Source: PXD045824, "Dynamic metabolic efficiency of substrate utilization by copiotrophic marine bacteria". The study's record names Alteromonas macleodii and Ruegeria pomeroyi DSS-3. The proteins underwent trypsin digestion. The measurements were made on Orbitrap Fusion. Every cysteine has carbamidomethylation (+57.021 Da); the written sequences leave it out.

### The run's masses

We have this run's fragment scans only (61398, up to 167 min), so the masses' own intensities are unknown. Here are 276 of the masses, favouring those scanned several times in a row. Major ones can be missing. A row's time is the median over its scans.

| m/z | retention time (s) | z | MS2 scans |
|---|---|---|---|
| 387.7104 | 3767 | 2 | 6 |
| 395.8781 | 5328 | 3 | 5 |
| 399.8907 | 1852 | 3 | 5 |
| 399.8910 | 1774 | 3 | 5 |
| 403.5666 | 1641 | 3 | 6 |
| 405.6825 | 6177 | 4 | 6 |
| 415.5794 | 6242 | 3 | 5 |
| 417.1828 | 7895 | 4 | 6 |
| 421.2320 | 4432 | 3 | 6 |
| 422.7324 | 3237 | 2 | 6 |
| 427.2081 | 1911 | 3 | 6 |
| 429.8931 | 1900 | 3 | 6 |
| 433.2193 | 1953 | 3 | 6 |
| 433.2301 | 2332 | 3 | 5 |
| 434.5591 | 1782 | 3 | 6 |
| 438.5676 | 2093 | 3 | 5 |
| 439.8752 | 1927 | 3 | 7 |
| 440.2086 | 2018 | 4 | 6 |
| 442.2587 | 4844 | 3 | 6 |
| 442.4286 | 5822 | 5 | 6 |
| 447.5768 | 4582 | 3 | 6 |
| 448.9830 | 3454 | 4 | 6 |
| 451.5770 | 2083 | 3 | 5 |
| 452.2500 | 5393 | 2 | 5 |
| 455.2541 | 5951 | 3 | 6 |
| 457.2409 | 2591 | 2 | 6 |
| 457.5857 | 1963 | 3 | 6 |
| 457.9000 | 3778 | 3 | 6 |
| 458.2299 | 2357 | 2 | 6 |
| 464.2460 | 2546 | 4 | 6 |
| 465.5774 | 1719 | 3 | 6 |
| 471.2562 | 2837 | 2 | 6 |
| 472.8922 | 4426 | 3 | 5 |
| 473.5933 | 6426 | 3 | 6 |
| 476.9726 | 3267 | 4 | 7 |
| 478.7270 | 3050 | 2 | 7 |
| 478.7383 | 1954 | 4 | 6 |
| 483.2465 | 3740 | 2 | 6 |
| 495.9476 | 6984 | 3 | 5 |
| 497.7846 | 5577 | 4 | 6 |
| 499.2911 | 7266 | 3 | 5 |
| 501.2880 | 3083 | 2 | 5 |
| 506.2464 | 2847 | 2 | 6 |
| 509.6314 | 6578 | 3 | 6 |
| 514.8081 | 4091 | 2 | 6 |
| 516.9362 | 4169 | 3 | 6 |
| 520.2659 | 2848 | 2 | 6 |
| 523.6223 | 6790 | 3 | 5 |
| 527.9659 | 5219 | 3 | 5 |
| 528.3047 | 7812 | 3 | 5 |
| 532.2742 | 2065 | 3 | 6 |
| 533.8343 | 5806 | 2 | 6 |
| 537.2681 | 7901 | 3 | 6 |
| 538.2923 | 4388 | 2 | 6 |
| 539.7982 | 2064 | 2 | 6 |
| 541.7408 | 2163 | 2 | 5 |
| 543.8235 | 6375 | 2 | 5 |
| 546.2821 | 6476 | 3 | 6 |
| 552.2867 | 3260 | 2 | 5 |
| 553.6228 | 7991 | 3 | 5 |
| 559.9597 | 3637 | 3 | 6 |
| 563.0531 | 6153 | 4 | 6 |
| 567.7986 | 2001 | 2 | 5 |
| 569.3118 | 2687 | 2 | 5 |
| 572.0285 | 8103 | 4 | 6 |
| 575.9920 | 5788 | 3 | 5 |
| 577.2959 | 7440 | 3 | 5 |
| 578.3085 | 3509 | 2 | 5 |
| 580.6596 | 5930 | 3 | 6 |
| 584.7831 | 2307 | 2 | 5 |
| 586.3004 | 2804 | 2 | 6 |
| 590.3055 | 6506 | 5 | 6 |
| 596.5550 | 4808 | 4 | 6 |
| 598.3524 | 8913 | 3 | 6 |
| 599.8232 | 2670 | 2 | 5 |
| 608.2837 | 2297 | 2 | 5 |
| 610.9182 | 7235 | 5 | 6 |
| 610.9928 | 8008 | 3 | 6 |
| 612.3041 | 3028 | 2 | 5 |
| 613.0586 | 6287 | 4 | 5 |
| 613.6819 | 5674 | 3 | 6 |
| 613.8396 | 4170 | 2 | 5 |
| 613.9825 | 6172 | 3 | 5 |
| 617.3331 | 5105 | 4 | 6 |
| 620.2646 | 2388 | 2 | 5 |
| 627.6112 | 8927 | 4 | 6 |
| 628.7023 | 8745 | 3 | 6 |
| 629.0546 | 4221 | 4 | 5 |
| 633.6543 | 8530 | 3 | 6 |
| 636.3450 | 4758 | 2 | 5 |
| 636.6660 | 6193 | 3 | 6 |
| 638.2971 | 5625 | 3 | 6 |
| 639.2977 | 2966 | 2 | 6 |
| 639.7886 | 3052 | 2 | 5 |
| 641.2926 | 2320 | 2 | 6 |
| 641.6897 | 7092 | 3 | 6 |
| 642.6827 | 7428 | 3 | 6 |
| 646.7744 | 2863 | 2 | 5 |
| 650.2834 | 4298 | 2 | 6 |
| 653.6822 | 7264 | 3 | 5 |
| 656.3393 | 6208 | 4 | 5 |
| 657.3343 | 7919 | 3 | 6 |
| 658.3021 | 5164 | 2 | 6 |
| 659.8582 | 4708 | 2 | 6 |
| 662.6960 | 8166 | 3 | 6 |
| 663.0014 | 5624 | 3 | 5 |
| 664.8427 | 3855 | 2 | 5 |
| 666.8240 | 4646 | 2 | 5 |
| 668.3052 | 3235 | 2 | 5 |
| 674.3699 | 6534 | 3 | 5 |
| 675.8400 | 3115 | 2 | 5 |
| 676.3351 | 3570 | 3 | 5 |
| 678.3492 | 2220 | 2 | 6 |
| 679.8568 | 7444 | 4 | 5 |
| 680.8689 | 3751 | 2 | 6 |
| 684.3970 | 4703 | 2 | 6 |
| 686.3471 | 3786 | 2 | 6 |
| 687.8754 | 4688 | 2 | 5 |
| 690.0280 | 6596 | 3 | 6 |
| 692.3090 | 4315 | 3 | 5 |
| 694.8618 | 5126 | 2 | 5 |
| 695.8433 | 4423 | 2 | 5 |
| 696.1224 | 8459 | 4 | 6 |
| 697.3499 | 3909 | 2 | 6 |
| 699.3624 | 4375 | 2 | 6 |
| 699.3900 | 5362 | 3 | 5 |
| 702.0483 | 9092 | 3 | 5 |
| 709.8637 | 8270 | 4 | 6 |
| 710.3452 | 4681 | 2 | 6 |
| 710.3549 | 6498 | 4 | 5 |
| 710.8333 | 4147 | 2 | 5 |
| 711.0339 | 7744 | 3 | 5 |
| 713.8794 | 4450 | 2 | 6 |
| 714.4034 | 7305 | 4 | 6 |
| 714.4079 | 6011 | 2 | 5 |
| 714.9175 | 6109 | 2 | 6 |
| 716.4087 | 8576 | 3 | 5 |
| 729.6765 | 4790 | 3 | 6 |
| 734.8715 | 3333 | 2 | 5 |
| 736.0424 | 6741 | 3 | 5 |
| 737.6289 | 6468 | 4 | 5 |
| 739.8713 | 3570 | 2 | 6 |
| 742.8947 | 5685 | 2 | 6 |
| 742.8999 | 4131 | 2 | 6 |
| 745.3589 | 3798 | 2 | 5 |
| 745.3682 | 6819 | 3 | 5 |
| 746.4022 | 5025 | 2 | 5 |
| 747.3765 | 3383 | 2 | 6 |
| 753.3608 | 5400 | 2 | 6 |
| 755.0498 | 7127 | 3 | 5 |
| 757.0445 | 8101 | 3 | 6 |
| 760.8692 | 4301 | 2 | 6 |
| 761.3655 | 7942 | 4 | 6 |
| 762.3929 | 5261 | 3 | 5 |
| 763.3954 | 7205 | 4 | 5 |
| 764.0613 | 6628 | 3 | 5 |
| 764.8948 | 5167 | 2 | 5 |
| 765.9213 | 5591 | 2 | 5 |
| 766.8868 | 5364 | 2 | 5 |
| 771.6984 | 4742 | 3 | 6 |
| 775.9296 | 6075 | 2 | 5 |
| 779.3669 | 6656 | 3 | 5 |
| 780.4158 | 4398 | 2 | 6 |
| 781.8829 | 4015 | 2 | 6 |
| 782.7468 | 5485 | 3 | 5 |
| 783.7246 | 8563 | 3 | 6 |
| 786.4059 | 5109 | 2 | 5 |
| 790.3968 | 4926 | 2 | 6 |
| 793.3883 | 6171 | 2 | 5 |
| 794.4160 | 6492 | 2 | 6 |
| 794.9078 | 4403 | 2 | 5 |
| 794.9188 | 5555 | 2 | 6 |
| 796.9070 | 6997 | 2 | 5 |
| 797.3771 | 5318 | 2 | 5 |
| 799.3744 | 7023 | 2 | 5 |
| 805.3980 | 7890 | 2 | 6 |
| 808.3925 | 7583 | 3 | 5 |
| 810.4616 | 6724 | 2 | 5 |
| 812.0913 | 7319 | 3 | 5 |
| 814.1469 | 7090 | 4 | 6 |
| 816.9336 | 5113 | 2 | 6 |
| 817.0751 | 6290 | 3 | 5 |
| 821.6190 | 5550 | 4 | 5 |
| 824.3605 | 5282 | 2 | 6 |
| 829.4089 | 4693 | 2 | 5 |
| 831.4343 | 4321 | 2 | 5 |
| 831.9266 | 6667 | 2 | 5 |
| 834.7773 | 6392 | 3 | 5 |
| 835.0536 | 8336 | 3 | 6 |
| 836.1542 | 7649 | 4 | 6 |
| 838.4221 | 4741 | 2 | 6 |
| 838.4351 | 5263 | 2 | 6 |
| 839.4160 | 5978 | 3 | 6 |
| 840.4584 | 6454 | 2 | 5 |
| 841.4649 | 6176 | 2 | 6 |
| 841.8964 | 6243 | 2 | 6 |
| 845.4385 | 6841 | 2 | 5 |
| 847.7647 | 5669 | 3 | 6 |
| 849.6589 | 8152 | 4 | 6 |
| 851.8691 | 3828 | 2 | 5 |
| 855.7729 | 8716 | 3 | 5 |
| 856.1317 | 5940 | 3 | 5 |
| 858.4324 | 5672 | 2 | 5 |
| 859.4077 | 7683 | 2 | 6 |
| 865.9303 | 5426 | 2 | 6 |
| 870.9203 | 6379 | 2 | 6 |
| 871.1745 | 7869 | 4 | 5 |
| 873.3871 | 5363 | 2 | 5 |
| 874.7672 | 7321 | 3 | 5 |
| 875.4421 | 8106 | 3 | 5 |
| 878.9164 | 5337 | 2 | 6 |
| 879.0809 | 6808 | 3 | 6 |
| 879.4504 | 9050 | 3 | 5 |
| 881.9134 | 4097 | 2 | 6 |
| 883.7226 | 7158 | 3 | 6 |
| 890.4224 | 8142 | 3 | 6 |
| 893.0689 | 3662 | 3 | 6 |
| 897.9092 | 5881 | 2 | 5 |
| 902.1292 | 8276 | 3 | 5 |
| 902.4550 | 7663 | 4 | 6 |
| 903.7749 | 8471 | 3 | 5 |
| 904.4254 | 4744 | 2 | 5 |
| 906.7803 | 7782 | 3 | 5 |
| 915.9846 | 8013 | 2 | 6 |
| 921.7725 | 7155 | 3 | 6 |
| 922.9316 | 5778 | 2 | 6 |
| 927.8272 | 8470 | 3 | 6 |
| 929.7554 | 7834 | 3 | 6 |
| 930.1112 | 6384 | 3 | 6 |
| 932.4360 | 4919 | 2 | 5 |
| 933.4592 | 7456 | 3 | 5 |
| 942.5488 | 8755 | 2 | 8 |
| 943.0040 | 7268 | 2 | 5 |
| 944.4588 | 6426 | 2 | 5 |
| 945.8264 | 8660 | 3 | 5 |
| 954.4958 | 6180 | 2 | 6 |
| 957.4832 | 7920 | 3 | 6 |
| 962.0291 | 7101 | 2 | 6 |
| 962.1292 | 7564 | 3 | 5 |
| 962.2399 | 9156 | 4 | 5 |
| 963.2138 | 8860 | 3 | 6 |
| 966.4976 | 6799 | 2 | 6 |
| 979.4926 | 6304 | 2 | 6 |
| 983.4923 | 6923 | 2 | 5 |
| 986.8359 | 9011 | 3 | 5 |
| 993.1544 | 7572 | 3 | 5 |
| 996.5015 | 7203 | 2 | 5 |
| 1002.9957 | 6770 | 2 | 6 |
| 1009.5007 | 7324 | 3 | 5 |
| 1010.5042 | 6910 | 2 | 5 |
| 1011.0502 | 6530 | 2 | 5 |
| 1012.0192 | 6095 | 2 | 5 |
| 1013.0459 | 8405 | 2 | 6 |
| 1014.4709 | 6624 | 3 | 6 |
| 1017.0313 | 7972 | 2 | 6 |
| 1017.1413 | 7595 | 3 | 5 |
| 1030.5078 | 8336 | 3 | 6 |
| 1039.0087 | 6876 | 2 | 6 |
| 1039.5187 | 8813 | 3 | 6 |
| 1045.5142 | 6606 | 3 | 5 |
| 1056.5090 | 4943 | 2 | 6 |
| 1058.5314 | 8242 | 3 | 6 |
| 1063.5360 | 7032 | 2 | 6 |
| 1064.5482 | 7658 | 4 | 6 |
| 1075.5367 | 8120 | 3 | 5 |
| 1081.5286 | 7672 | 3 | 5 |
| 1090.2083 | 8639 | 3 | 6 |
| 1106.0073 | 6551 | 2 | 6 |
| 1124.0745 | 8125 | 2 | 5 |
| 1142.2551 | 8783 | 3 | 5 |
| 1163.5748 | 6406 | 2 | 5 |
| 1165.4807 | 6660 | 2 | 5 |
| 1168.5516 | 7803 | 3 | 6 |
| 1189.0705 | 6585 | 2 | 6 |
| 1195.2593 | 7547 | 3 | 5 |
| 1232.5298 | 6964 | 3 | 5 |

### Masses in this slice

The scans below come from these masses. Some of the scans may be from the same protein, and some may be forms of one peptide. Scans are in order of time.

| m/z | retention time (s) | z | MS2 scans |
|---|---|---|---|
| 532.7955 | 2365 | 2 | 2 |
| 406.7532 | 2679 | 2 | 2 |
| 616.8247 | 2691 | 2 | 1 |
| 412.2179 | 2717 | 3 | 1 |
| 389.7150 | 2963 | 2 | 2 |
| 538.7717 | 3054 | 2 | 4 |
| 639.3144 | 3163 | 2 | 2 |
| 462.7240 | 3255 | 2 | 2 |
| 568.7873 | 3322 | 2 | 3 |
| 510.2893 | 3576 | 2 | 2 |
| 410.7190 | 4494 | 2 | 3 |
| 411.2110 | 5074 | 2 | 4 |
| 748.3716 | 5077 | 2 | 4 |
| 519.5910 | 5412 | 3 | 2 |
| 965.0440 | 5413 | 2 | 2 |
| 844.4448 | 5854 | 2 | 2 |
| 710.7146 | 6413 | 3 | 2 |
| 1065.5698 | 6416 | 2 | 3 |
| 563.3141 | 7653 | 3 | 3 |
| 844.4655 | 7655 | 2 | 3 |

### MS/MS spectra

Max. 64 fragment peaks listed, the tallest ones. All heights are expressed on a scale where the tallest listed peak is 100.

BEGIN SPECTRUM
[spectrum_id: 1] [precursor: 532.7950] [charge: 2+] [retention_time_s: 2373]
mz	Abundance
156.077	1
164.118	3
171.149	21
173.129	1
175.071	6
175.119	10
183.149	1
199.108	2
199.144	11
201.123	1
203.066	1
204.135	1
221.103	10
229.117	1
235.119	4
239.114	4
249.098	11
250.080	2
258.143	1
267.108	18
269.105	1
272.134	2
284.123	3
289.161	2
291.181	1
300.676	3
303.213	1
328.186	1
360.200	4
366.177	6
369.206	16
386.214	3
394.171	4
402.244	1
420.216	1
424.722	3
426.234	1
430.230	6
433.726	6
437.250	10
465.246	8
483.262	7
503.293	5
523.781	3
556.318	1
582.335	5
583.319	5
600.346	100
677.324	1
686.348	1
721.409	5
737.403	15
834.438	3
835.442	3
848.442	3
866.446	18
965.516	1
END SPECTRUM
Candidates, best first:
* VVEHPTINR: 99%
Protein: Outer membrane protein assembly factor BamA (bamA, Q5LSU6)
Assigned peaks:
mz,ion
171.149,a2+
175.119,y1+
199.108,int(PT)
199.144,b2+
201.123,int(VE-CO)
229.117,int(VE)
235.119,int(HP)
239.114,int(EH-CO)
249.098,int(EH-H2O)
267.108,int(EH)
272.134,y2-NH3+
289.161,y2+
300.676,y5++
328.186,b3+
360.200,y6-H2O++
366.177,int(VEH)
369.206,y6++
402.244,y3+
424.722,y7-H2O++
426.234,int(PTIN)
433.726,y7++
437.250,a4+
465.246,b4+
483.262,y8++
503.293,y4+
582.335,y5-H2O+
583.319,y5-NH3+
600.346,y5+
737.403,y6+
848.442,y7-H2O+
866.446,y7+
965.516,y8+

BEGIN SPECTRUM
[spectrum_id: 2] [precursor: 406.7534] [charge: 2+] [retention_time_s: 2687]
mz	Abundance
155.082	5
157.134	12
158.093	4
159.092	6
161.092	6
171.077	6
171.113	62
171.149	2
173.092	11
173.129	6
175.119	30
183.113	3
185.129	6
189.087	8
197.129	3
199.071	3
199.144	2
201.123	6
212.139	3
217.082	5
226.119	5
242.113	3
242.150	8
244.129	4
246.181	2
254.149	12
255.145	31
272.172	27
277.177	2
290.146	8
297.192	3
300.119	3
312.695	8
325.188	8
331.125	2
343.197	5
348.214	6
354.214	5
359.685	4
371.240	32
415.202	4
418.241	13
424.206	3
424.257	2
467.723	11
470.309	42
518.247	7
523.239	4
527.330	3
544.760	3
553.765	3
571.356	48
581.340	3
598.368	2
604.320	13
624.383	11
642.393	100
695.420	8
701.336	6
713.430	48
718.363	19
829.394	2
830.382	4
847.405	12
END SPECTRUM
Candidates, best first:
* VAATVVPR: 99%
Protein: Outer membrane protein assembly factor BamA (bamA, Q5LSU6)
Assigned peaks:
mz,ion
155.082,int(AT-H2O)
158.093,y1-NH3+
171.113,b2+
171.149,int(VV-CO)
173.092,int(AT)
173.129,int(TV-CO)
175.119,y1+
183.113,int(TV-H2O)
197.129,int(VP)
199.144,int(VV)
201.123,int(TV)
226.119,int(AAT-H2O)
242.150,b3+
244.129,int(AAT)
255.145,y2-NH3+
272.172,y2+
277.177,y5-H2O++
312.695,y6-H2O++
325.188,b4-H2O+
343.197,b4+
348.214,y7-H2O++
354.214,y3-NH3+
371.240,y3+
424.257,b5-H2O+
470.309,y4+
571.356,y5+
624.383,y6-H2O+
642.393,y6+
695.420,y7-H2O+
713.430,y7+

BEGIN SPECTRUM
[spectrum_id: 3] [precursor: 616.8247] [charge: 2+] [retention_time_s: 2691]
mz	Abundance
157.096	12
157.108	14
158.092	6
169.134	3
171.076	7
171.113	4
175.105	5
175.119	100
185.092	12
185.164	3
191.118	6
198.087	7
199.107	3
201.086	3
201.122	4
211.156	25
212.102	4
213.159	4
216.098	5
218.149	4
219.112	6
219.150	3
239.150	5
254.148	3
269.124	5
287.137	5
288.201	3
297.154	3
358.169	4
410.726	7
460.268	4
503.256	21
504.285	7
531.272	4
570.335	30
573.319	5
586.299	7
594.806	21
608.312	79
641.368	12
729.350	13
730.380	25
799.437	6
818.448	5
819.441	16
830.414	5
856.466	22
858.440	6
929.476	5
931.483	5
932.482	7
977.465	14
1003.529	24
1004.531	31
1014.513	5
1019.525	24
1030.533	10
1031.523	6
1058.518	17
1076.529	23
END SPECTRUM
Candidates, best first:
* RVFTPEQAER: 99%
Protein: Outer membrane protein assembly factor BamA (bamA, Q5LSU6)
Assigned peaks:
mz,ion
157.108,y1-H2O+
158.092,y1-NH3+
171.113,int(TP-CO)
175.119,y1+
199.107,int(TP)
201.086,int(AE)
239.150,b2-NH3+
287.137,y2-NH3+
358.169,y3-NH3+
503.256,y4+
504.285,b4+
608.312,p-NH3++
729.350,y6+
730.380,b6+
830.414,y7+
858.440,b7+
929.476,b8+
977.465,y8+
1058.518,b9+
1076.529,y9+
Probably co-isolated: QSYGGTAPAQVR (2+, m/z 617.81): b2+ 216.098, y5+ 570.335, y6+ 641.368, y8+ 799.437, y10+ 1019.525

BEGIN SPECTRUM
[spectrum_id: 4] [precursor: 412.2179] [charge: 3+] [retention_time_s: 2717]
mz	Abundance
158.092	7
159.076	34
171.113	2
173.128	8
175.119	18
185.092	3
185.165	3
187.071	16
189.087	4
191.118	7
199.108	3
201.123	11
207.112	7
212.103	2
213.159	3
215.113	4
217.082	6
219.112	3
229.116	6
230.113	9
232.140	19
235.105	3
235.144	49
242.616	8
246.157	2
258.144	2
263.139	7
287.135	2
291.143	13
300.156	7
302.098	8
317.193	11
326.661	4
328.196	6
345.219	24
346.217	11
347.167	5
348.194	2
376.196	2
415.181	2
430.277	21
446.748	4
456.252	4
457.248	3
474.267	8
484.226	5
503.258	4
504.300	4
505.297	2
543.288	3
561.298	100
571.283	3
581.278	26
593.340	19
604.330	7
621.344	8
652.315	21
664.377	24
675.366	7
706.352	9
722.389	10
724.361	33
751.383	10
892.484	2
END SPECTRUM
Candidates, best first:
* RVFTPEQAER at M+2: 35%
* EAMLVASGEIGR at M+2: 10%
* other: 55%
The evidence is split between these peptides.
Protein: Outer membrane protein assembly factor BamA (bamA, Q5LSU6), if the peptide is right
Assigned peaks (first sequence):
mz,ion
158.092,y1-NH3+
175.119,y1+
287.135,y2-NH3+
503.258,y4+
504.300,b4+

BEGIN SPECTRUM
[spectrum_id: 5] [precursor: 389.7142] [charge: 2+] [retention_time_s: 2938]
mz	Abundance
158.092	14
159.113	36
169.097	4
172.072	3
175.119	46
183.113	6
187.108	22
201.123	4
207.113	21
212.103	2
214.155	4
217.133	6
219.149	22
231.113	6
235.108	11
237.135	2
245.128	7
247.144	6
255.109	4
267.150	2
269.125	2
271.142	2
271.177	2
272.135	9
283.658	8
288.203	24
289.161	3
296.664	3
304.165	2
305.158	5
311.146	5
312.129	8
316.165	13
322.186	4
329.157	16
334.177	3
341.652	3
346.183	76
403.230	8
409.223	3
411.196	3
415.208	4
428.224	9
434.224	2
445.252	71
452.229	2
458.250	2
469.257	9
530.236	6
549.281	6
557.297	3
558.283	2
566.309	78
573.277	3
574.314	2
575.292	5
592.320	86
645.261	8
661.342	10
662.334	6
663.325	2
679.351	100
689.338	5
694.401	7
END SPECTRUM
Candidates, best first:
* VSFVGNR: 99%
Protein: Outer membrane protein assembly factor BamA (bamA, Q5LSU6)
Assigned peaks:
mz,ion
158.092,y1-NH3+
159.113,a2+
169.097,b2-H2O+
172.072,int(GN)
175.119,y1+
187.108,b2+
207.113,int(SF-CO)
219.149,int(FV-CO)
235.108,int(SF)
247.144,int(FV)
271.142,int(VGN)
272.135,y2-NH3+
289.161,y2+
296.664,y5++
304.165,int(FVG)
316.165,b3-H2O+
329.157,y3-NH3+
334.177,b3+
346.183,y3+
428.224,y4-NH3+
445.252,y4+
575.292,y5-NH3+
592.320,y5+
661.342,y6-H2O+
679.351,y6+

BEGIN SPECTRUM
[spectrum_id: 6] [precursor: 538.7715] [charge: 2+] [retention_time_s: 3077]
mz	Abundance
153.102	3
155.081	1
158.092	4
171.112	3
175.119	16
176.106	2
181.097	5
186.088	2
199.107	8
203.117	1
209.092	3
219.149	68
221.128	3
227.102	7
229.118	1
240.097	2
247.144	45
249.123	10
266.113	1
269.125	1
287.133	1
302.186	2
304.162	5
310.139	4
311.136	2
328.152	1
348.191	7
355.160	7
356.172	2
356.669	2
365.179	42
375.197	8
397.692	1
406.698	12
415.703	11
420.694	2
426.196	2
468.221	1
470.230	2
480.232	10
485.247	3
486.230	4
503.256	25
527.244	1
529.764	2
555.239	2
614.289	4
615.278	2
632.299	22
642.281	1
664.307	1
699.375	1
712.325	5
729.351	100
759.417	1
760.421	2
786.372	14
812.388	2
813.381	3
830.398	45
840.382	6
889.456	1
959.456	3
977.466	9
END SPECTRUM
Compared with scan 3, the neutral mass is about 156.11 Da lighter. Recurring here: scan 3's y1+, y4+, y6+, y7+ and y8+.
Candidates, best first:
* VFTPEQAER: 99%
Protein: Outer membrane protein assembly factor BamA (bamA, Q5LSU6)
Assigned peaks:
mz,ion
158.092,y1-NH3+
171.112,int(TP-CO)
175.119,y1+
181.097,int(TP-H2O)
199.107,int(TP)
209.092,int(PE-H2O)
219.149,a2+
221.128,int(FT-CO)
227.102,int(PE)
247.144,b2+
249.123,int(FT)
287.133,y2-NH3+
304.162,y2+
310.139,int(TPE-H2O)
328.152,int(TPE)
348.191,b3+
355.160,int(PEQ)
356.172,y6-H2O++
356.669,y6-NH3++
365.179,y6++
375.197,y3+
406.698,y7-H2O++
415.703,y7++
426.196,int(PEQA)
480.232,y8-H2O++
485.247,y4-H2O+
486.230,y4-NH3+
503.256,y4+
529.764,p-H2O++
555.239,int(PEQAE)
614.289,y5-H2O+
615.278,y5-NH3+
632.299,y5+
712.325,y6-NH3+
729.351,y6+
812.388,y7-H2O+
830.398,y7+
959.456,y8-H2O+
977.466,y8+

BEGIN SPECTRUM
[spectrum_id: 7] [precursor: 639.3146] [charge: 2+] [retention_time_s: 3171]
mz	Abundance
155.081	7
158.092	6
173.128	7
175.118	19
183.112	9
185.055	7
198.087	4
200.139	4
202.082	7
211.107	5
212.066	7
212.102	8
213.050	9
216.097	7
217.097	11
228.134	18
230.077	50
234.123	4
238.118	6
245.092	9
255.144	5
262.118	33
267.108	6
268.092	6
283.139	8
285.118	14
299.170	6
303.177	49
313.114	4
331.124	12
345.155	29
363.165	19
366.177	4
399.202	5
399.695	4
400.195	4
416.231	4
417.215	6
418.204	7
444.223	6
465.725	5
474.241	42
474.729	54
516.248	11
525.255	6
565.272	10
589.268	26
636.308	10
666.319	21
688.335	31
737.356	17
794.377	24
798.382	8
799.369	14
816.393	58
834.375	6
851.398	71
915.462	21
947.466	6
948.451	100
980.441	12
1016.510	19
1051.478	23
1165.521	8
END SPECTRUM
Candidates, best first:
* FNTVQVDGNQR: 99%
Protein: Outer membrane protein assembly factor BamA (bamA, Q5LSU6)
Assigned peaks:
mz,ion
158.092,y1-NH3+
175.118,y1+
234.123,a2+
245.092,b2-NH3+
262.118,b2+
303.177,y2+
345.155,b3-H2O+
363.165,b3+
399.695,y7-H2O++
400.195,y3-NH3+
417.215,y3+
444.223,b4-H2O+
474.241,y4+
589.268,y5+
688.335,y6+
798.382,y7-H2O+
799.369,y7-NH3+
816.393,y7+
915.462,y8+
1016.510,y9+

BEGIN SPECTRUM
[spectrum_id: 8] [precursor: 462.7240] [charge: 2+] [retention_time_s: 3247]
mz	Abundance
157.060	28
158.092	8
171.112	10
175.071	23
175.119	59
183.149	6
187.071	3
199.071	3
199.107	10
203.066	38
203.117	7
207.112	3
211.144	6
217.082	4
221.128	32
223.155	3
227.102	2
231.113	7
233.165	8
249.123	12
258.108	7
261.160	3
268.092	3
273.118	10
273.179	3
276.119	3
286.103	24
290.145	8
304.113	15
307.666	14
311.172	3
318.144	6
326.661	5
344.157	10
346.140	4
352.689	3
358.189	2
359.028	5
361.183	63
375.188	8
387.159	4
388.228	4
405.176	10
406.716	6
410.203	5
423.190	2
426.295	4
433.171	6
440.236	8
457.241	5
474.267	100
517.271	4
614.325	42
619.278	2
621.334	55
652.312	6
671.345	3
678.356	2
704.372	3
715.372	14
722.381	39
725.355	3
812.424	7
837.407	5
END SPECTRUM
Candidates, best first:
* SDTFIADR: 99%
Protein: Outer membrane protein assembly factor BamA (bamA, Q5LSU6)
Assigned peaks:
mz,ion
158.092,y1-NH3+
175.071,a2+
175.119,y1+
187.071,int(AD)
199.071,int(DT-H2O)
203.066,b2+
217.082,int(DT)
221.128,int(TF-CO)
231.113,int(TF-H2O)
233.165,int(FI-CO)
249.123,int(TF)
261.160,int(FI)
273.118,y2-NH3+
276.119,a3+
286.103,b3-H2O+
290.145,y2+
304.113,b3+
311.172,y5++
344.157,y3-NH3+
352.689,y6-H2O++
361.183,y3+
410.203,y7-H2O++
433.171,b4-H2O+
457.241,y4-NH3+
474.267,y4+
621.334,y5+
704.372,y6-H2O+
722.381,y6+
837.407,y7+

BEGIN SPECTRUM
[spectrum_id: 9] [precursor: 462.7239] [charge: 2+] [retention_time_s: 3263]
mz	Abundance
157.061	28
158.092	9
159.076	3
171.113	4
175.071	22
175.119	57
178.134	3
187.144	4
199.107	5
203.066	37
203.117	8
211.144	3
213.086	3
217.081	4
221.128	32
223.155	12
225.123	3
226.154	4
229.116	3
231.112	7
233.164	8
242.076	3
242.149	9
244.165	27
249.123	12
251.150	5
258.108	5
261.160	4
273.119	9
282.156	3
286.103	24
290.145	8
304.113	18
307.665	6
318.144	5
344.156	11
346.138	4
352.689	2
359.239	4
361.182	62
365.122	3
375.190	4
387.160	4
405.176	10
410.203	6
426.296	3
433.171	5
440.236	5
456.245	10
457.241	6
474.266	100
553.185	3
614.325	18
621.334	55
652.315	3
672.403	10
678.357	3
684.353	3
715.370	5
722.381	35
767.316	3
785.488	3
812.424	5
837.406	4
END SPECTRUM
The same precursor as scan 8 and at about the same time. Recurring here: that scan's b3+, y1+, y2+, y3+, y4+, y5+, y6+ and y7+.
Candidates, best first:
* SDTFIADR: 99%
Protein: Outer membrane protein assembly factor BamA (bamA, Q5LSU6)
Assigned peaks:
mz,ion
158.092,y1-NH3+
175.071,a2+
175.119,y1+
203.066,b2+
217.081,int(DT)
221.128,int(TF-CO)
231.112,int(TF-H2O)
233.164,int(FI-CO)
249.123,int(TF)
261.160,int(FI)
273.119,y2-NH3+
286.103,b3-H2O+
290.145,y2+
304.113,b3+
344.156,y3-NH3+
352.689,y6-H2O++
361.182,y3+
410.203,y7-H2O++
433.171,b4-H2O+
457.241,y4-NH3+
474.266,y4+
621.334,y5+
722.381,y6+
837.406,y7+

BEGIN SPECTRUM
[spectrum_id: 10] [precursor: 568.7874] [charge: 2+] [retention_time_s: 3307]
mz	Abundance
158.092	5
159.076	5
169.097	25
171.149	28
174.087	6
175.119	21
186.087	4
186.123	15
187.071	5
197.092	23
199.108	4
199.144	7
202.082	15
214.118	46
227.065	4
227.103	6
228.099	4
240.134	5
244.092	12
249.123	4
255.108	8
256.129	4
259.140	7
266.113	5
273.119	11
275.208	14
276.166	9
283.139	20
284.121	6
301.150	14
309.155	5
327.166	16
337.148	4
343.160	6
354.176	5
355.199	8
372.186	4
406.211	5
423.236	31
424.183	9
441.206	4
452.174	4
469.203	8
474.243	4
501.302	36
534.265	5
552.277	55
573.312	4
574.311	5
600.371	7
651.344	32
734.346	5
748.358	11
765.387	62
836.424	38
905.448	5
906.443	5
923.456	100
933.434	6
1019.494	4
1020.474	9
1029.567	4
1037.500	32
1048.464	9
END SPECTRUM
Candidates, best first:
* VNSANVEFTR: 99%
Protein: Outer membrane protein assembly factor BamA (bamA, Q5LSU6)
Assigned peaks:
mz,ion
158.092,y1-NH3+
159.076,int(SA)
174.087,int(NS-CO)
175.119,y1+
186.087,int(AN)
186.123,a2+
197.092,b2-NH3+
202.082,int(NS)
214.118,b2+
249.123,int(FT)
255.108,int(NSA-H2O)
259.140,y2-NH3+
273.119,int(NSA)
276.166,y2+
283.139,b3-H2O+
284.121,b3-NH3+
301.150,b3+
343.160,int(NVE)
354.176,b4-H2O+
372.186,b4+
406.211,y3-NH3+
423.236,y3+
469.203,b5-NH3+
534.265,y4-H2O+
552.277,y4+
651.344,y5+
748.358,y6-NH3+
765.387,y6+
836.424,y7+
905.448,y8-H2O+
906.443,y8-H2O+ 13C
923.456,y8+
1019.494,y9-H2O+
1020.474,y9-NH3+
1037.500,y9+

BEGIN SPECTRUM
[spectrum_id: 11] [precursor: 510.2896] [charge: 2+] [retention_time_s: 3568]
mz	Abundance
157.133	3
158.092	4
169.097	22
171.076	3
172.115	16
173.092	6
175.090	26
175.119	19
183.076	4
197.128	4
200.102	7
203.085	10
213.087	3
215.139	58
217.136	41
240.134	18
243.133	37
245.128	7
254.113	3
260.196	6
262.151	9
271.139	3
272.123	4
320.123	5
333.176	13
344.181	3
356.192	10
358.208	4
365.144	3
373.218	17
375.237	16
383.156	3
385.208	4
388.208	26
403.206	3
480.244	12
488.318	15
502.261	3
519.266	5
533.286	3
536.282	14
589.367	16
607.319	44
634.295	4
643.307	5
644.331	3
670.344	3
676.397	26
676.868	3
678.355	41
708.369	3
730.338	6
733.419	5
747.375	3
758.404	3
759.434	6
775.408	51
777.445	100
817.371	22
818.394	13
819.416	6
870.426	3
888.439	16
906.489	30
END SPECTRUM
Candidates, best first:
* IETSTIISR: 99%
Protein: Outer membrane protein assembly factor BamA (bamA, Q5LSU6)
Assigned peaks:
mz,ion
158.092,y1-NH3+
175.119,y1+
215.139,a2+
243.133,b2+
262.151,y2+
344.181,b3+
358.208,y3-NH3+
375.237,y3+
488.318,y4+
589.367,y5+
676.397,y6+
759.434,y7-H2O+
777.445,y7+
906.489,y8+

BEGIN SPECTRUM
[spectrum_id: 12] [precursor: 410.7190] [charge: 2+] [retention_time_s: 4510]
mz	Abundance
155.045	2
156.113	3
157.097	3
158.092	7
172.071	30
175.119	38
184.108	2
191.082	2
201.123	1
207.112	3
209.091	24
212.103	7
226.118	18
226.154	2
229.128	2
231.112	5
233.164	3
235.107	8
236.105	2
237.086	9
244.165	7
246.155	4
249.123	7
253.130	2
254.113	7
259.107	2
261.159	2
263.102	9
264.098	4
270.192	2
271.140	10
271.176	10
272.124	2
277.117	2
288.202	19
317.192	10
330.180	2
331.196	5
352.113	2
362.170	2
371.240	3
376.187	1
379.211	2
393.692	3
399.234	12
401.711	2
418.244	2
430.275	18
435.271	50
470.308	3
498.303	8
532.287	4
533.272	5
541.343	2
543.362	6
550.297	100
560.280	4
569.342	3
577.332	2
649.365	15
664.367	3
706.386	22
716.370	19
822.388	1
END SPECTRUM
Candidates, best first:
* NGVDFLR: 99%
Protein: Outer membrane protein assembly factor BamA (bamA, Q5LSU6)
Assigned peaks:
mz,ion
155.045,b2-NH3+
157.097,int(GV)
158.092,y1-NH3+
172.071,b2+
175.119,y1+
233.164,int(FL-CO)
235.107,int(DF-CO)
253.130,b3-H2O+
254.113,b3-NH3+
261.159,int(FL)
263.102,int(DF)
271.140,b3+
271.176,y2-NH3+
272.124,int(GVD)
288.202,y2+
362.170,int(VDF)
376.187,int(DFL)
401.711,p-H2O++
418.244,y3-NH3+
435.271,y3+
532.287,y4-H2O+
533.272,y4-NH3+
550.297,y4+
649.365,y5+
706.386,y6+
Probably co-isolated: RIEVASFVSPK (3+, m/z 411.57): y2+ 244.165, b2+ 270.192, y3+ 331.196, b3+ 399.234, b4+ 498.303, b5+ 569.342, y5+ 577.332, y6+ 664.367

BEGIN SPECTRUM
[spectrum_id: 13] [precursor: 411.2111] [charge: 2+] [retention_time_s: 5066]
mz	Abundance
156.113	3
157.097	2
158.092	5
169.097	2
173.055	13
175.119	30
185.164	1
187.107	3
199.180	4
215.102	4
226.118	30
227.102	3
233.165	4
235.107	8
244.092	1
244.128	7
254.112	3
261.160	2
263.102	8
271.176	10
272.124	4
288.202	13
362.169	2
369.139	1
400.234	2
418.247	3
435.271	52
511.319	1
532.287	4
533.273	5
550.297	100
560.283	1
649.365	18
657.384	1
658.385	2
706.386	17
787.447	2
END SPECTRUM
Relative to scan 12, this peptide measures about 0.98 Da heavier. The peaks in common include scan 12's y1+, y2+, y3+, y4+, y5+ and y6+. Shifted by that mass: scan 12's b2+ to 173.055, b3+ to 272.124.
Candidates, best first:
* N(deam)GVDFLR: 99%
Protein: Outer membrane protein assembly factor BamA (bamA, Q5LSU6)
Assigned peaks:
mz,ion
157.097,int(GV)
158.092,y1-NH3+
173.055,b2+
175.119,y1+
187.107,int(VD-CO)
215.102,int(VD)
233.165,int(FL-CO)
235.107,int(DF-CO)
244.128,a3+
254.112,b3-H2O+
261.160,int(FL)
263.102,int(DF)
271.176,y2-NH3+
272.124,b3+
288.202,y2+
362.169,int(VDF)
369.139,b4-H2O+
418.247,y3-NH3+
435.271,y3+
532.287,y4-H2O+
533.273,y4-NH3+
550.297,y4+
649.365,y5+
706.386,y6+

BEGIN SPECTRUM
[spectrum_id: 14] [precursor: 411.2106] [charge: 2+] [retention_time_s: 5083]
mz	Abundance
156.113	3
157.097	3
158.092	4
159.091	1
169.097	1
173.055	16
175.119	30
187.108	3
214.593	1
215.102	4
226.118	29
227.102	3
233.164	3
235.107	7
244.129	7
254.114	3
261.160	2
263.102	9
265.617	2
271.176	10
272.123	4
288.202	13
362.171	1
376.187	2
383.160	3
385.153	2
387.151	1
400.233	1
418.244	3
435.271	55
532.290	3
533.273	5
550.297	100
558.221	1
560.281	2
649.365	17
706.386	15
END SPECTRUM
Same precursor as scan 13 and at about the same time. Recurring here: scan 13's b2+, b3+, y1+, y2+, y3+, y4+, y5+ and y6+.
Candidates, best first:
* N(deam)GVDFLR: 99%
Protein: Outer membrane protein assembly factor BamA (bamA, Q5LSU6)
Assigned peaks:
mz,ion
157.097,int(GV)
158.092,y1-NH3+
173.055,b2+
175.119,y1+
187.108,int(VD-CO)
215.102,int(VD)
233.164,int(FL-CO)
235.107,int(DF-CO)
244.129,a3+
254.114,b3-H2O+
261.160,int(FL)
263.102,int(DF)
271.176,y2-NH3+
272.123,b3+
288.202,y2+
362.171,int(VDF)
376.187,int(DFL)
387.151,b4+
418.244,y3-NH3+
435.271,y3+
532.290,y4-H2O+
533.273,y4-NH3+
550.297,y4+
649.365,y5+
706.386,y6+

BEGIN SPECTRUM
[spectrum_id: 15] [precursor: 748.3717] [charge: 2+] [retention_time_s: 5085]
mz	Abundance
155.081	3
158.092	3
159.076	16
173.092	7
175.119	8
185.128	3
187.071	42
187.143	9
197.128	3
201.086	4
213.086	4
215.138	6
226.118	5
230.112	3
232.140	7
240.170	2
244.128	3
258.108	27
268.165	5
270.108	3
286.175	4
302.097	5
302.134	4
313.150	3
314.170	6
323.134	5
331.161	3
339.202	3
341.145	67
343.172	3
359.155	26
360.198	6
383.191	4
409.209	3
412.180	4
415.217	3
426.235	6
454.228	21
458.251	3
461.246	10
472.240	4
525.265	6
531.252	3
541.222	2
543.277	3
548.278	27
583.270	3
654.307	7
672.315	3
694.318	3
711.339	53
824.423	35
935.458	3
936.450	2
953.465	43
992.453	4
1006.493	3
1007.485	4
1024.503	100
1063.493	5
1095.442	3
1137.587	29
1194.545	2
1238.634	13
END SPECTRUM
Candidates, best first:
* DAATIAEIYSTQGR: 99%
Protein: Outer membrane protein assembly factor BamA (bamA, Q5LSU6)
Assigned peaks:
mz,ion
155.081,int(AT-H2O)
158.092,y1-NH3+
159.076,a2+
173.092,int(AT)
175.119,y1+
185.128,int(IA)
187.071,b2+
187.143,int(TI-CO)
197.128,int(TI-H2O)
201.086,int(AE)
215.138,int(TI)
226.118,int(AAT-H2O)
230.112,a3+
232.140,y2+
244.128,int(AAT)
258.108,b3+
268.165,int(ATI-H2O)
286.175,int(ATI)
314.170,int(IAE)
331.161,a4+
341.145,b4-H2O+
343.172,y3-NH3+
359.155,b4+
360.198,y3+
415.217,int(TIAE)
454.228,b5-H2O+
461.246,y4+
472.240,b5+
525.265,b6-H2O+
531.252,y5-NH3+
543.277,b6+
548.278,y5+
654.307,b7-H2O+
672.315,b7+
694.318,y6-NH3+
711.339,y6+
824.423,y7+
935.458,y8-H2O+
953.465,y8+
1006.493,y9-H2O+
1007.485,y9-NH3+
1024.503,y9+
1137.587,y10+
1238.634,y11+

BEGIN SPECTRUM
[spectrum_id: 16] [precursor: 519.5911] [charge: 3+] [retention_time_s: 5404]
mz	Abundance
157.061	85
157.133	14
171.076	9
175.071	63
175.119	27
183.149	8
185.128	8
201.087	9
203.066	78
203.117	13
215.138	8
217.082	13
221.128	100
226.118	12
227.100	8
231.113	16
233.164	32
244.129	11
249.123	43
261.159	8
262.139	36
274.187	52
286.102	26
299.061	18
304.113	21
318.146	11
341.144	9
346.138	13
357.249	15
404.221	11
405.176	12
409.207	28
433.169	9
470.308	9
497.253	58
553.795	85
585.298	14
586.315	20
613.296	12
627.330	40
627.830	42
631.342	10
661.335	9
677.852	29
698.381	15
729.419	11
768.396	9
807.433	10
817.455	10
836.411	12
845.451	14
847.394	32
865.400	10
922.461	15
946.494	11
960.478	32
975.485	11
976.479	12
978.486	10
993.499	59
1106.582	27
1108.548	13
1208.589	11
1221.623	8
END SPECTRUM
Compared with scan 8, the neutral mass is about 632.32 Da heavier. Recurring here: scan 8's b2+ and b3+. Shifted by that mass, divided by the ion's charge: that scan's y1+ to 807.433 (y6+ here), y2+ to 922.461 (y7+ here), y3+ to 993.499 (y8+ here), y4+ to 1106.582 (y9+ here), y5++ to 627.330 (y10++ here).
Candidates, best first:
* SDTFIADRIEFDK: 99%
Protein: Outer membrane protein assembly factor BamA (bamA, Q5LSU6)
Assigned peaks:
mz,ion
157.133,int(IA-CO)
175.071,a2+
185.128,int(IA)
203.066,b2+
217.082,int(DT)
221.128,int(TF-CO)
231.113,int(TF-H2O)
233.164,int(FI-CO)
244.129,y2-H2O+
249.123,int(TF)
261.159,int(FI)
262.139,y2+
286.102,b3-H2O+
304.113,b3+
404.221,y6++
409.207,y3+
433.169,b4-H2O+
497.253,y8++
553.795,y9++
627.330,y10++
627.830,y10++ 13C
677.852,y11++
807.433,y6+
922.461,y7+
975.485,y8-H2O+
976.479,y8-NH3+
993.499,y8+
1106.582,y9+

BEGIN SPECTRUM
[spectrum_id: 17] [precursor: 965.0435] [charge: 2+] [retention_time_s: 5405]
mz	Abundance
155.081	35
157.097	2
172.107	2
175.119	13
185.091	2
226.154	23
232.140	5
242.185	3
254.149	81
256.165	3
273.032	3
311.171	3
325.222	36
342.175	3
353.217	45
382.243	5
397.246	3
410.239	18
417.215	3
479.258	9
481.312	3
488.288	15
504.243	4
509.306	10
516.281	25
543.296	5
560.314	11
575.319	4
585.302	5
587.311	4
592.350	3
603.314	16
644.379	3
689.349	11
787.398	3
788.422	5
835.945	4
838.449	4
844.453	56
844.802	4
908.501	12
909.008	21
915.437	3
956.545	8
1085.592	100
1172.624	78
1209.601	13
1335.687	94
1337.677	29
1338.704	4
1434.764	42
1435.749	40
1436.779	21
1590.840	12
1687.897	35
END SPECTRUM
Candidates, best first:
* IKPGVVYSPSLVENSIAR: 99%
Protein: Outer membrane protein assembly factor BamA (bamA, Q5LSU6)
Assigned peaks:
mz,ion
155.081,int(PG)
157.097,int(GV)
175.119,y1+
185.091,int(SP)
226.154,int(KP)
242.185,b2+
254.149,int(PGV)
256.165,int(GVV)
353.217,int(PGVV)
382.243,int(KPGV)
397.246,int(PSLV)
516.281,int(PGVVY)
543.296,y10++
560.314,y5+
603.314,int(PGVVYS)
689.349,y6+
788.422,y7+
835.945,y16-NH3++
844.453,y16++
908.501,y17++
909.008,y17++ 13C
1085.592,y10+
1172.624,y11+
1335.687,y12+
1434.764,y13+
1590.840,y15+
1687.897,y16+

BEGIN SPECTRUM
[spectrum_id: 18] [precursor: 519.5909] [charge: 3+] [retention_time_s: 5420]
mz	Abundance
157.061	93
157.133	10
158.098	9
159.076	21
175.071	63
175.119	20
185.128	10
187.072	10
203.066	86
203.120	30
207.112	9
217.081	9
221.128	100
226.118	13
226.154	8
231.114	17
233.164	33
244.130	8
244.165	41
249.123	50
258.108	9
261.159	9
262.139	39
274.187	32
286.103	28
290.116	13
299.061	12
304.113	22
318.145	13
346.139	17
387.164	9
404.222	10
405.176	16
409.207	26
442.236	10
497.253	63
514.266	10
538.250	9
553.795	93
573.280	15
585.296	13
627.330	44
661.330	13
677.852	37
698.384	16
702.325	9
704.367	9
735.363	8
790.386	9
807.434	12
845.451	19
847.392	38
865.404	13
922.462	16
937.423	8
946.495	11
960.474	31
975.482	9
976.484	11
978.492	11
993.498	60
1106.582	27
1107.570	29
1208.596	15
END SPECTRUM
The same precursor as scan 16 and at about the same time. The peaks in common include scan 16's y6++, y7+, y8+, y8++, y9+, y9++, y10++ and y11++.
Candidates, best first:
* SDTFIADRIEFDK: 99%
Protein: Outer membrane protein assembly factor BamA (bamA, Q5LSU6)
Assigned peaks:
mz,ion
157.133,int(IA-CO)
159.076,int(AD-CO)
175.071,a2+
185.128,int(IA)
187.072,int(AD)
203.066,b2+
217.081,int(DT)
221.128,int(TF-CO)
231.114,int(TF-H2O)
233.164,int(FI-CO)
244.130,y2-H2O+
249.123,int(TF)
261.159,int(FI)
262.139,y2+
286.103,b3-H2O+
304.113,b3+
404.222,y6++
409.207,y3+
497.253,y8++
538.250,y4+
553.795,y9++
627.330,y10++
677.852,y11++
735.363,y12++
807.434,y6+
922.462,y7+
975.482,y8-H2O+
976.484,y8-H2O+ 13C
993.498,y8+
1106.582,y9+

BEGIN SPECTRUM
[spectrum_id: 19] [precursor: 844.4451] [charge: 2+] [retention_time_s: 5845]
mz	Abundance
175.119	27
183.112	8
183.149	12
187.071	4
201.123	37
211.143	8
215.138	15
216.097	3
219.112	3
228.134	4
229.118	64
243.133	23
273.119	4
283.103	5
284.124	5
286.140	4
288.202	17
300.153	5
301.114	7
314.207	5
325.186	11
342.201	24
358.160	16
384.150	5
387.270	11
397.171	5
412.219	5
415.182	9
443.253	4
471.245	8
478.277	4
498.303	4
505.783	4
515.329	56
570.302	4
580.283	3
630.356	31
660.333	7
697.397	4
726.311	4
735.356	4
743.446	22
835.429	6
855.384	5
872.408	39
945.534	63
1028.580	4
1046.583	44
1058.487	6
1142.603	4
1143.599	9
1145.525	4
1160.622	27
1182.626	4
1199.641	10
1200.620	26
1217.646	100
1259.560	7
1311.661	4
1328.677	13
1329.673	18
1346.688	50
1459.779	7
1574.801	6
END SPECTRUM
Candidates, best first:
* IDIEGNTTTLDQVIR: 99%
Protein: Outer membrane protein assembly factor BamA (bamA, Q5LSU6)
Assigned peaks:
mz,ion
175.119,y1+
187.071,int(EG)
201.123,a2+
215.138,int(TL)
216.097,int(NT)
228.134,int(QV)
229.118,b2+
243.133,int(IE)
273.119,int(GNT)
283.103,int(EGN-H2O)
288.202,y2+
300.153,int(IEG)
301.114,int(EGN)
314.207,a3+
342.201,b3+
358.160,int(DIE)
387.270,y3+
415.182,int(DIEG)
471.245,b4+
498.303,y4-NH3+
515.329,y4+
630.356,y5+
743.446,y6+
945.534,y8+
1028.580,y9-H2O+
1046.583,y9+
1143.599,y10-NH3+
1160.622,y10+
1199.641,y11-H2O+
1200.620,y11-NH3+
1217.646,y11+
1328.677,y12-H2O+
1329.673,y12-NH3+
1346.688,y12+
1459.779,y13+
1574.801,y14+
Probably co-isolated: FAPLNSWPDNGNLDK (2+, m/z 844.41): b2+ 219.112, y6+ 660.333, y8+ 872.408, y9+ 1058.487, y10+ 1145.525, y11+ 1259.560

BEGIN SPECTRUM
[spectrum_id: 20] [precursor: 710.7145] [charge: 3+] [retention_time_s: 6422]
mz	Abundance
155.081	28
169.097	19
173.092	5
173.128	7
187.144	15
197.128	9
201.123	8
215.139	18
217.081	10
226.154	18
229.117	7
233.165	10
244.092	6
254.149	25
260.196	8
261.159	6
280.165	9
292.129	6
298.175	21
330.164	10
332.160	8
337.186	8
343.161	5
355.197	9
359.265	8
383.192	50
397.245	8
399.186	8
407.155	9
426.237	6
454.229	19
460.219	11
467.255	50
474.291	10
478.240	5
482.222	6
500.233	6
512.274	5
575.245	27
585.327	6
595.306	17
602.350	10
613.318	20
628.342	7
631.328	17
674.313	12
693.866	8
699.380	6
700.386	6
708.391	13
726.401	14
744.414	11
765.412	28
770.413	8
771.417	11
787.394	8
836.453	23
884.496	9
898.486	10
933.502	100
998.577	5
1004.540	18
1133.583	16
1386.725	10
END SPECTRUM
Candidates, best first:
* ITTVSEIPGVEAPAYQDVLK: 99%
Protein: Outer membrane protein assembly factor BamA (bamA, Q5LSU6)
Assigned peaks:
mz,ion
155.081,int(PG)
169.097,int(AP)
173.128,int(TV-CO)
187.144,a2+
197.128,b2-H2O+
201.123,int(TV)
215.139,b2+
217.081,int(SE)
229.117,int(VE)
244.092,int(QD)
254.149,int(PGV)
260.196,y2+
292.129,int(YQ)
298.175,b3-H2O+
330.164,int(SEI)
332.160,int(PAY)
343.161,int(QDV)
359.265,y3+
383.192,int(PGVE)
397.245,b4-H2O+
407.155,int(YQD)
454.229,int(PGVEA)
460.219,int(PAYQ)
467.255,y8++
474.291,y4+
575.245,int(PAYQD)
585.327,y5-NH3+
602.350,y5+
613.318,b6-H2O+
631.328,b6+
674.313,int(PAYQDV)
693.866,y13++
726.401,b7-H2O+
744.414,b7+
765.412,y6+
836.453,y7+
898.486,b9+
933.502,y8+
1004.540,y9+
1133.583,y10+
1386.725,y13+

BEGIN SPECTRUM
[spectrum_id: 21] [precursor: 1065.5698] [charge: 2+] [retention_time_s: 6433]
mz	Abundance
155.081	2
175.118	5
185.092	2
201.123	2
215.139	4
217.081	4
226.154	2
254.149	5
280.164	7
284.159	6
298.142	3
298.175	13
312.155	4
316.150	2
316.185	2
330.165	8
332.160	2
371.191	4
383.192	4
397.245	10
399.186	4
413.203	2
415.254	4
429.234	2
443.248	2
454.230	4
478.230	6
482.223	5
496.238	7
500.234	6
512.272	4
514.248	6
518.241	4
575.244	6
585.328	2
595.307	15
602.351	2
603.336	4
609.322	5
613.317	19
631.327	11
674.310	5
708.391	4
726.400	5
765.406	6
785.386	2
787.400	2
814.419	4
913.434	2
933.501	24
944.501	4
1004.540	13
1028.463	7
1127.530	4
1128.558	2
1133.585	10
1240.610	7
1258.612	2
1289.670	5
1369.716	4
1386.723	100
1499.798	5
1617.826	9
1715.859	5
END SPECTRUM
Same neutral mass as scan 20, in a different charge state and at about the same time. The peaks in common include that scan's b2+, b6+, y5+, y6+, y8+, y9+, y10+ and y13+.
Candidates, best first:
* ITTVSEIPGVEAPAYQDVLK: 99%
Protein: Outer membrane protein assembly factor BamA (bamA, Q5LSU6)
Assigned peaks:
mz,ion
155.081,int(PG)
201.123,int(TV)
215.139,b2+
217.081,int(SE)
254.149,int(PGV)
298.175,b3-H2O+
312.155,int(SEI-H2O)
316.150,int(VSE)
316.185,b3+
330.165,int(SEI)
332.160,int(PAY)
383.192,int(PGVE)
397.245,b4-H2O+
415.254,b4+
429.234,int(VSEI)
454.230,int(PGVEA)
575.244,int(PAYQD)
585.328,y5-NH3+
602.351,y5+
603.336,a6+
613.317,b6-H2O+
631.327,b6+
674.310,int(PAYQDV)
726.400,b7-H2O+
765.406,y6+
933.501,y8+
1004.540,y9+
1133.585,y10+
1289.670,y12+
1386.723,y13+
1499.798,y14+

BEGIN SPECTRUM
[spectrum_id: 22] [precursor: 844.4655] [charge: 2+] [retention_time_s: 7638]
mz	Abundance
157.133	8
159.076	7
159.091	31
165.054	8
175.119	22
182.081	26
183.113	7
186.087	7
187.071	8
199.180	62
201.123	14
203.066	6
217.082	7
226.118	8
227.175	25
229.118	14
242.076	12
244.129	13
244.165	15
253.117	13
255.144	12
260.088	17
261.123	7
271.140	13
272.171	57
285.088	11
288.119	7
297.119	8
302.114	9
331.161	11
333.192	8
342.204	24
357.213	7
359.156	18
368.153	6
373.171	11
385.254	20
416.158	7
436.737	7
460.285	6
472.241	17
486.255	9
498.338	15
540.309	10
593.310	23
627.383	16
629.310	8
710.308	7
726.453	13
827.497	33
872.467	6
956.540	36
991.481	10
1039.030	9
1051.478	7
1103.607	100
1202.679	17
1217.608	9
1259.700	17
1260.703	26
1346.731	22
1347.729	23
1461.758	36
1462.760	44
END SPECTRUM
Candidates, best first:
* LLDSGVFETVELIPR: 99%
Protein: Outer membrane protein assembly factor BamA (bamA, Q5LSU6)
Assigned peaks:
mz,ion
175.119,y1+
183.113,int(TV-H2O)
199.180,a2+
201.123,int(TV)
203.066,int(DS)
226.118,int(SGV-H2O)
227.175,b2+
229.118,int(LD)
242.076,int(DSG-H2O)
244.129,int(SGV)
255.144,y2-NH3+
260.088,int(DSG)
272.171,y2+
342.204,b3+
359.156,int(DSGV)
373.171,int(LDSG)
385.254,y3+
486.255,b5+
498.338,y4+
627.383,y5+
726.453,y6+
827.497,y7+
956.540,y8+
1103.607,y9+
1202.679,y10+
1259.700,y11+
1260.703,y11+ 13C
1346.731,y12+
1347.729,y12+ 13C
1461.758,y13+
1462.760,y13+ 13C

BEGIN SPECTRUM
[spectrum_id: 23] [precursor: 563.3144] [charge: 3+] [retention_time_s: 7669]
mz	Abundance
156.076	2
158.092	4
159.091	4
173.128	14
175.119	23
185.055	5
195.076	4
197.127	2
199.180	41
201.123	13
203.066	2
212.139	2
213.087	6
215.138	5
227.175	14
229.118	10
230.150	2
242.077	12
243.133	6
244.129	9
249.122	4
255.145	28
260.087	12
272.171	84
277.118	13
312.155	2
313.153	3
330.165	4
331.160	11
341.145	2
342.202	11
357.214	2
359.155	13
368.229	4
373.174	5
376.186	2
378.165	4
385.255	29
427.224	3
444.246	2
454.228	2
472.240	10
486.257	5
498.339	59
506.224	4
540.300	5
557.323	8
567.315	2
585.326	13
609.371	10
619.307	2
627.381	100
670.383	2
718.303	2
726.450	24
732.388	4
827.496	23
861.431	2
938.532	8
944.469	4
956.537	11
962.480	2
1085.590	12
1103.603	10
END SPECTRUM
The same neutral mass as scan 22, in a different charge state. The peaks in common include scan 22's y2+, y3+, y4+, y5+, y6+, y7+, y8+ and y9+.
Candidates, best first:
* LLDSGVFETVELIPR: 99%
Protein: Outer membrane protein assembly factor BamA (bamA, Q5LSU6)
Assigned peaks:
mz,ion
158.092,y1-NH3+
173.128,int(TV-CO)
175.119,y1+
185.055,int(DS-H2O)
199.180,a2+
201.123,int(TV)
203.066,int(DS)
215.138,int(EL-CO)
227.175,b2+
229.118,int(LD)
242.077,int(DSG-H2O)
243.133,int(EL)
244.129,int(SGV)
249.122,int(FE-CO)
255.145,y2-NH3+
260.087,int(DSG)
272.171,y2+
277.118,int(FE)
312.155,int(ETV-H2O)
330.165,int(ETV)
342.202,b3+
359.155,int(DSGV)
368.229,y3-NH3+
373.174,int(LDSG)
376.186,int(VFE)
378.165,int(FET)
385.255,y3+
486.257,b5+
498.339,y4+
567.315,b6-H2O+
585.326,b6+
609.371,y5-H2O+
627.381,y5+
726.450,y6+
732.388,b7+
827.496,y7+
861.431,b8+
938.532,y8-H2O+
944.469,b9-H2O+
956.537,y8+
962.480,b9+
1085.590,y9-H2O+
1103.603,y9+

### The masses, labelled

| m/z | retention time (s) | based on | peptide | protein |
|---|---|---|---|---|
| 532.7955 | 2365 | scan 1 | VVEHPTINR | bamA |
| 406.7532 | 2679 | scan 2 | VAATVVPR | bamA |
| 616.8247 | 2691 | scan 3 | RVFTPEQAER | bamA |
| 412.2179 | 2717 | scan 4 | RVFTPEQAER at M+2 (only a guess) | bamA, if the peptide is right |
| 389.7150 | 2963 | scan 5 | VSFVGNR | bamA |
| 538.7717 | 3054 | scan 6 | VFTPEQAER | bamA |
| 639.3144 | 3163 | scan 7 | FNTVQVDGNQR | bamA |
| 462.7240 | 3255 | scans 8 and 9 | SDTFIADR | bamA |
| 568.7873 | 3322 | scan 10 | VNSANVEFTR | bamA |
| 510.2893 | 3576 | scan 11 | IETSTIISR | bamA |
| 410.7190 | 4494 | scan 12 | NGVDFLR | bamA |
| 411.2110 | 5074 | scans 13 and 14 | N(deam)GVDFLR | bamA |
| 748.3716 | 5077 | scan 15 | DAATIAEIYSTQGR | bamA |
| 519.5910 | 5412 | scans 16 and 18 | SDTFIADRIEFDK | bamA |
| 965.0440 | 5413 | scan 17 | IKPGVVYSPSLVENSIAR | bamA |
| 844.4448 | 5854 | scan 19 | IDIEGNTTTLDQVIR | bamA |
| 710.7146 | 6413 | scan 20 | ITTVSEIPGVEAPAYQDVLK | bamA |
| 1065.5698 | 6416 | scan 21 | ITTVSEIPGVEAPAYQDVLK | bamA |
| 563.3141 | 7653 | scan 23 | LLDSGVFETVELIPR | bamA |
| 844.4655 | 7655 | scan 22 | LLDSGVFETVELIPR | bamA |

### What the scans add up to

- Scans 1, 2, 3, 5, 6, 7, 8, 9, 10, 11, 12, 13, 14, 15, 16, 17, 18, 19, 20, 21, 22 and 23: 16 peptides of Outer membrane protein assembly factor BamA (bamA, Q5LSU6). These scans cover residues 50-69, 90-104, 112-120, 144-175, 201-207, 232-244, 261-270, 292-329, 337-343 and 374-388 of its 787 residues. Scan 4 may belong here too.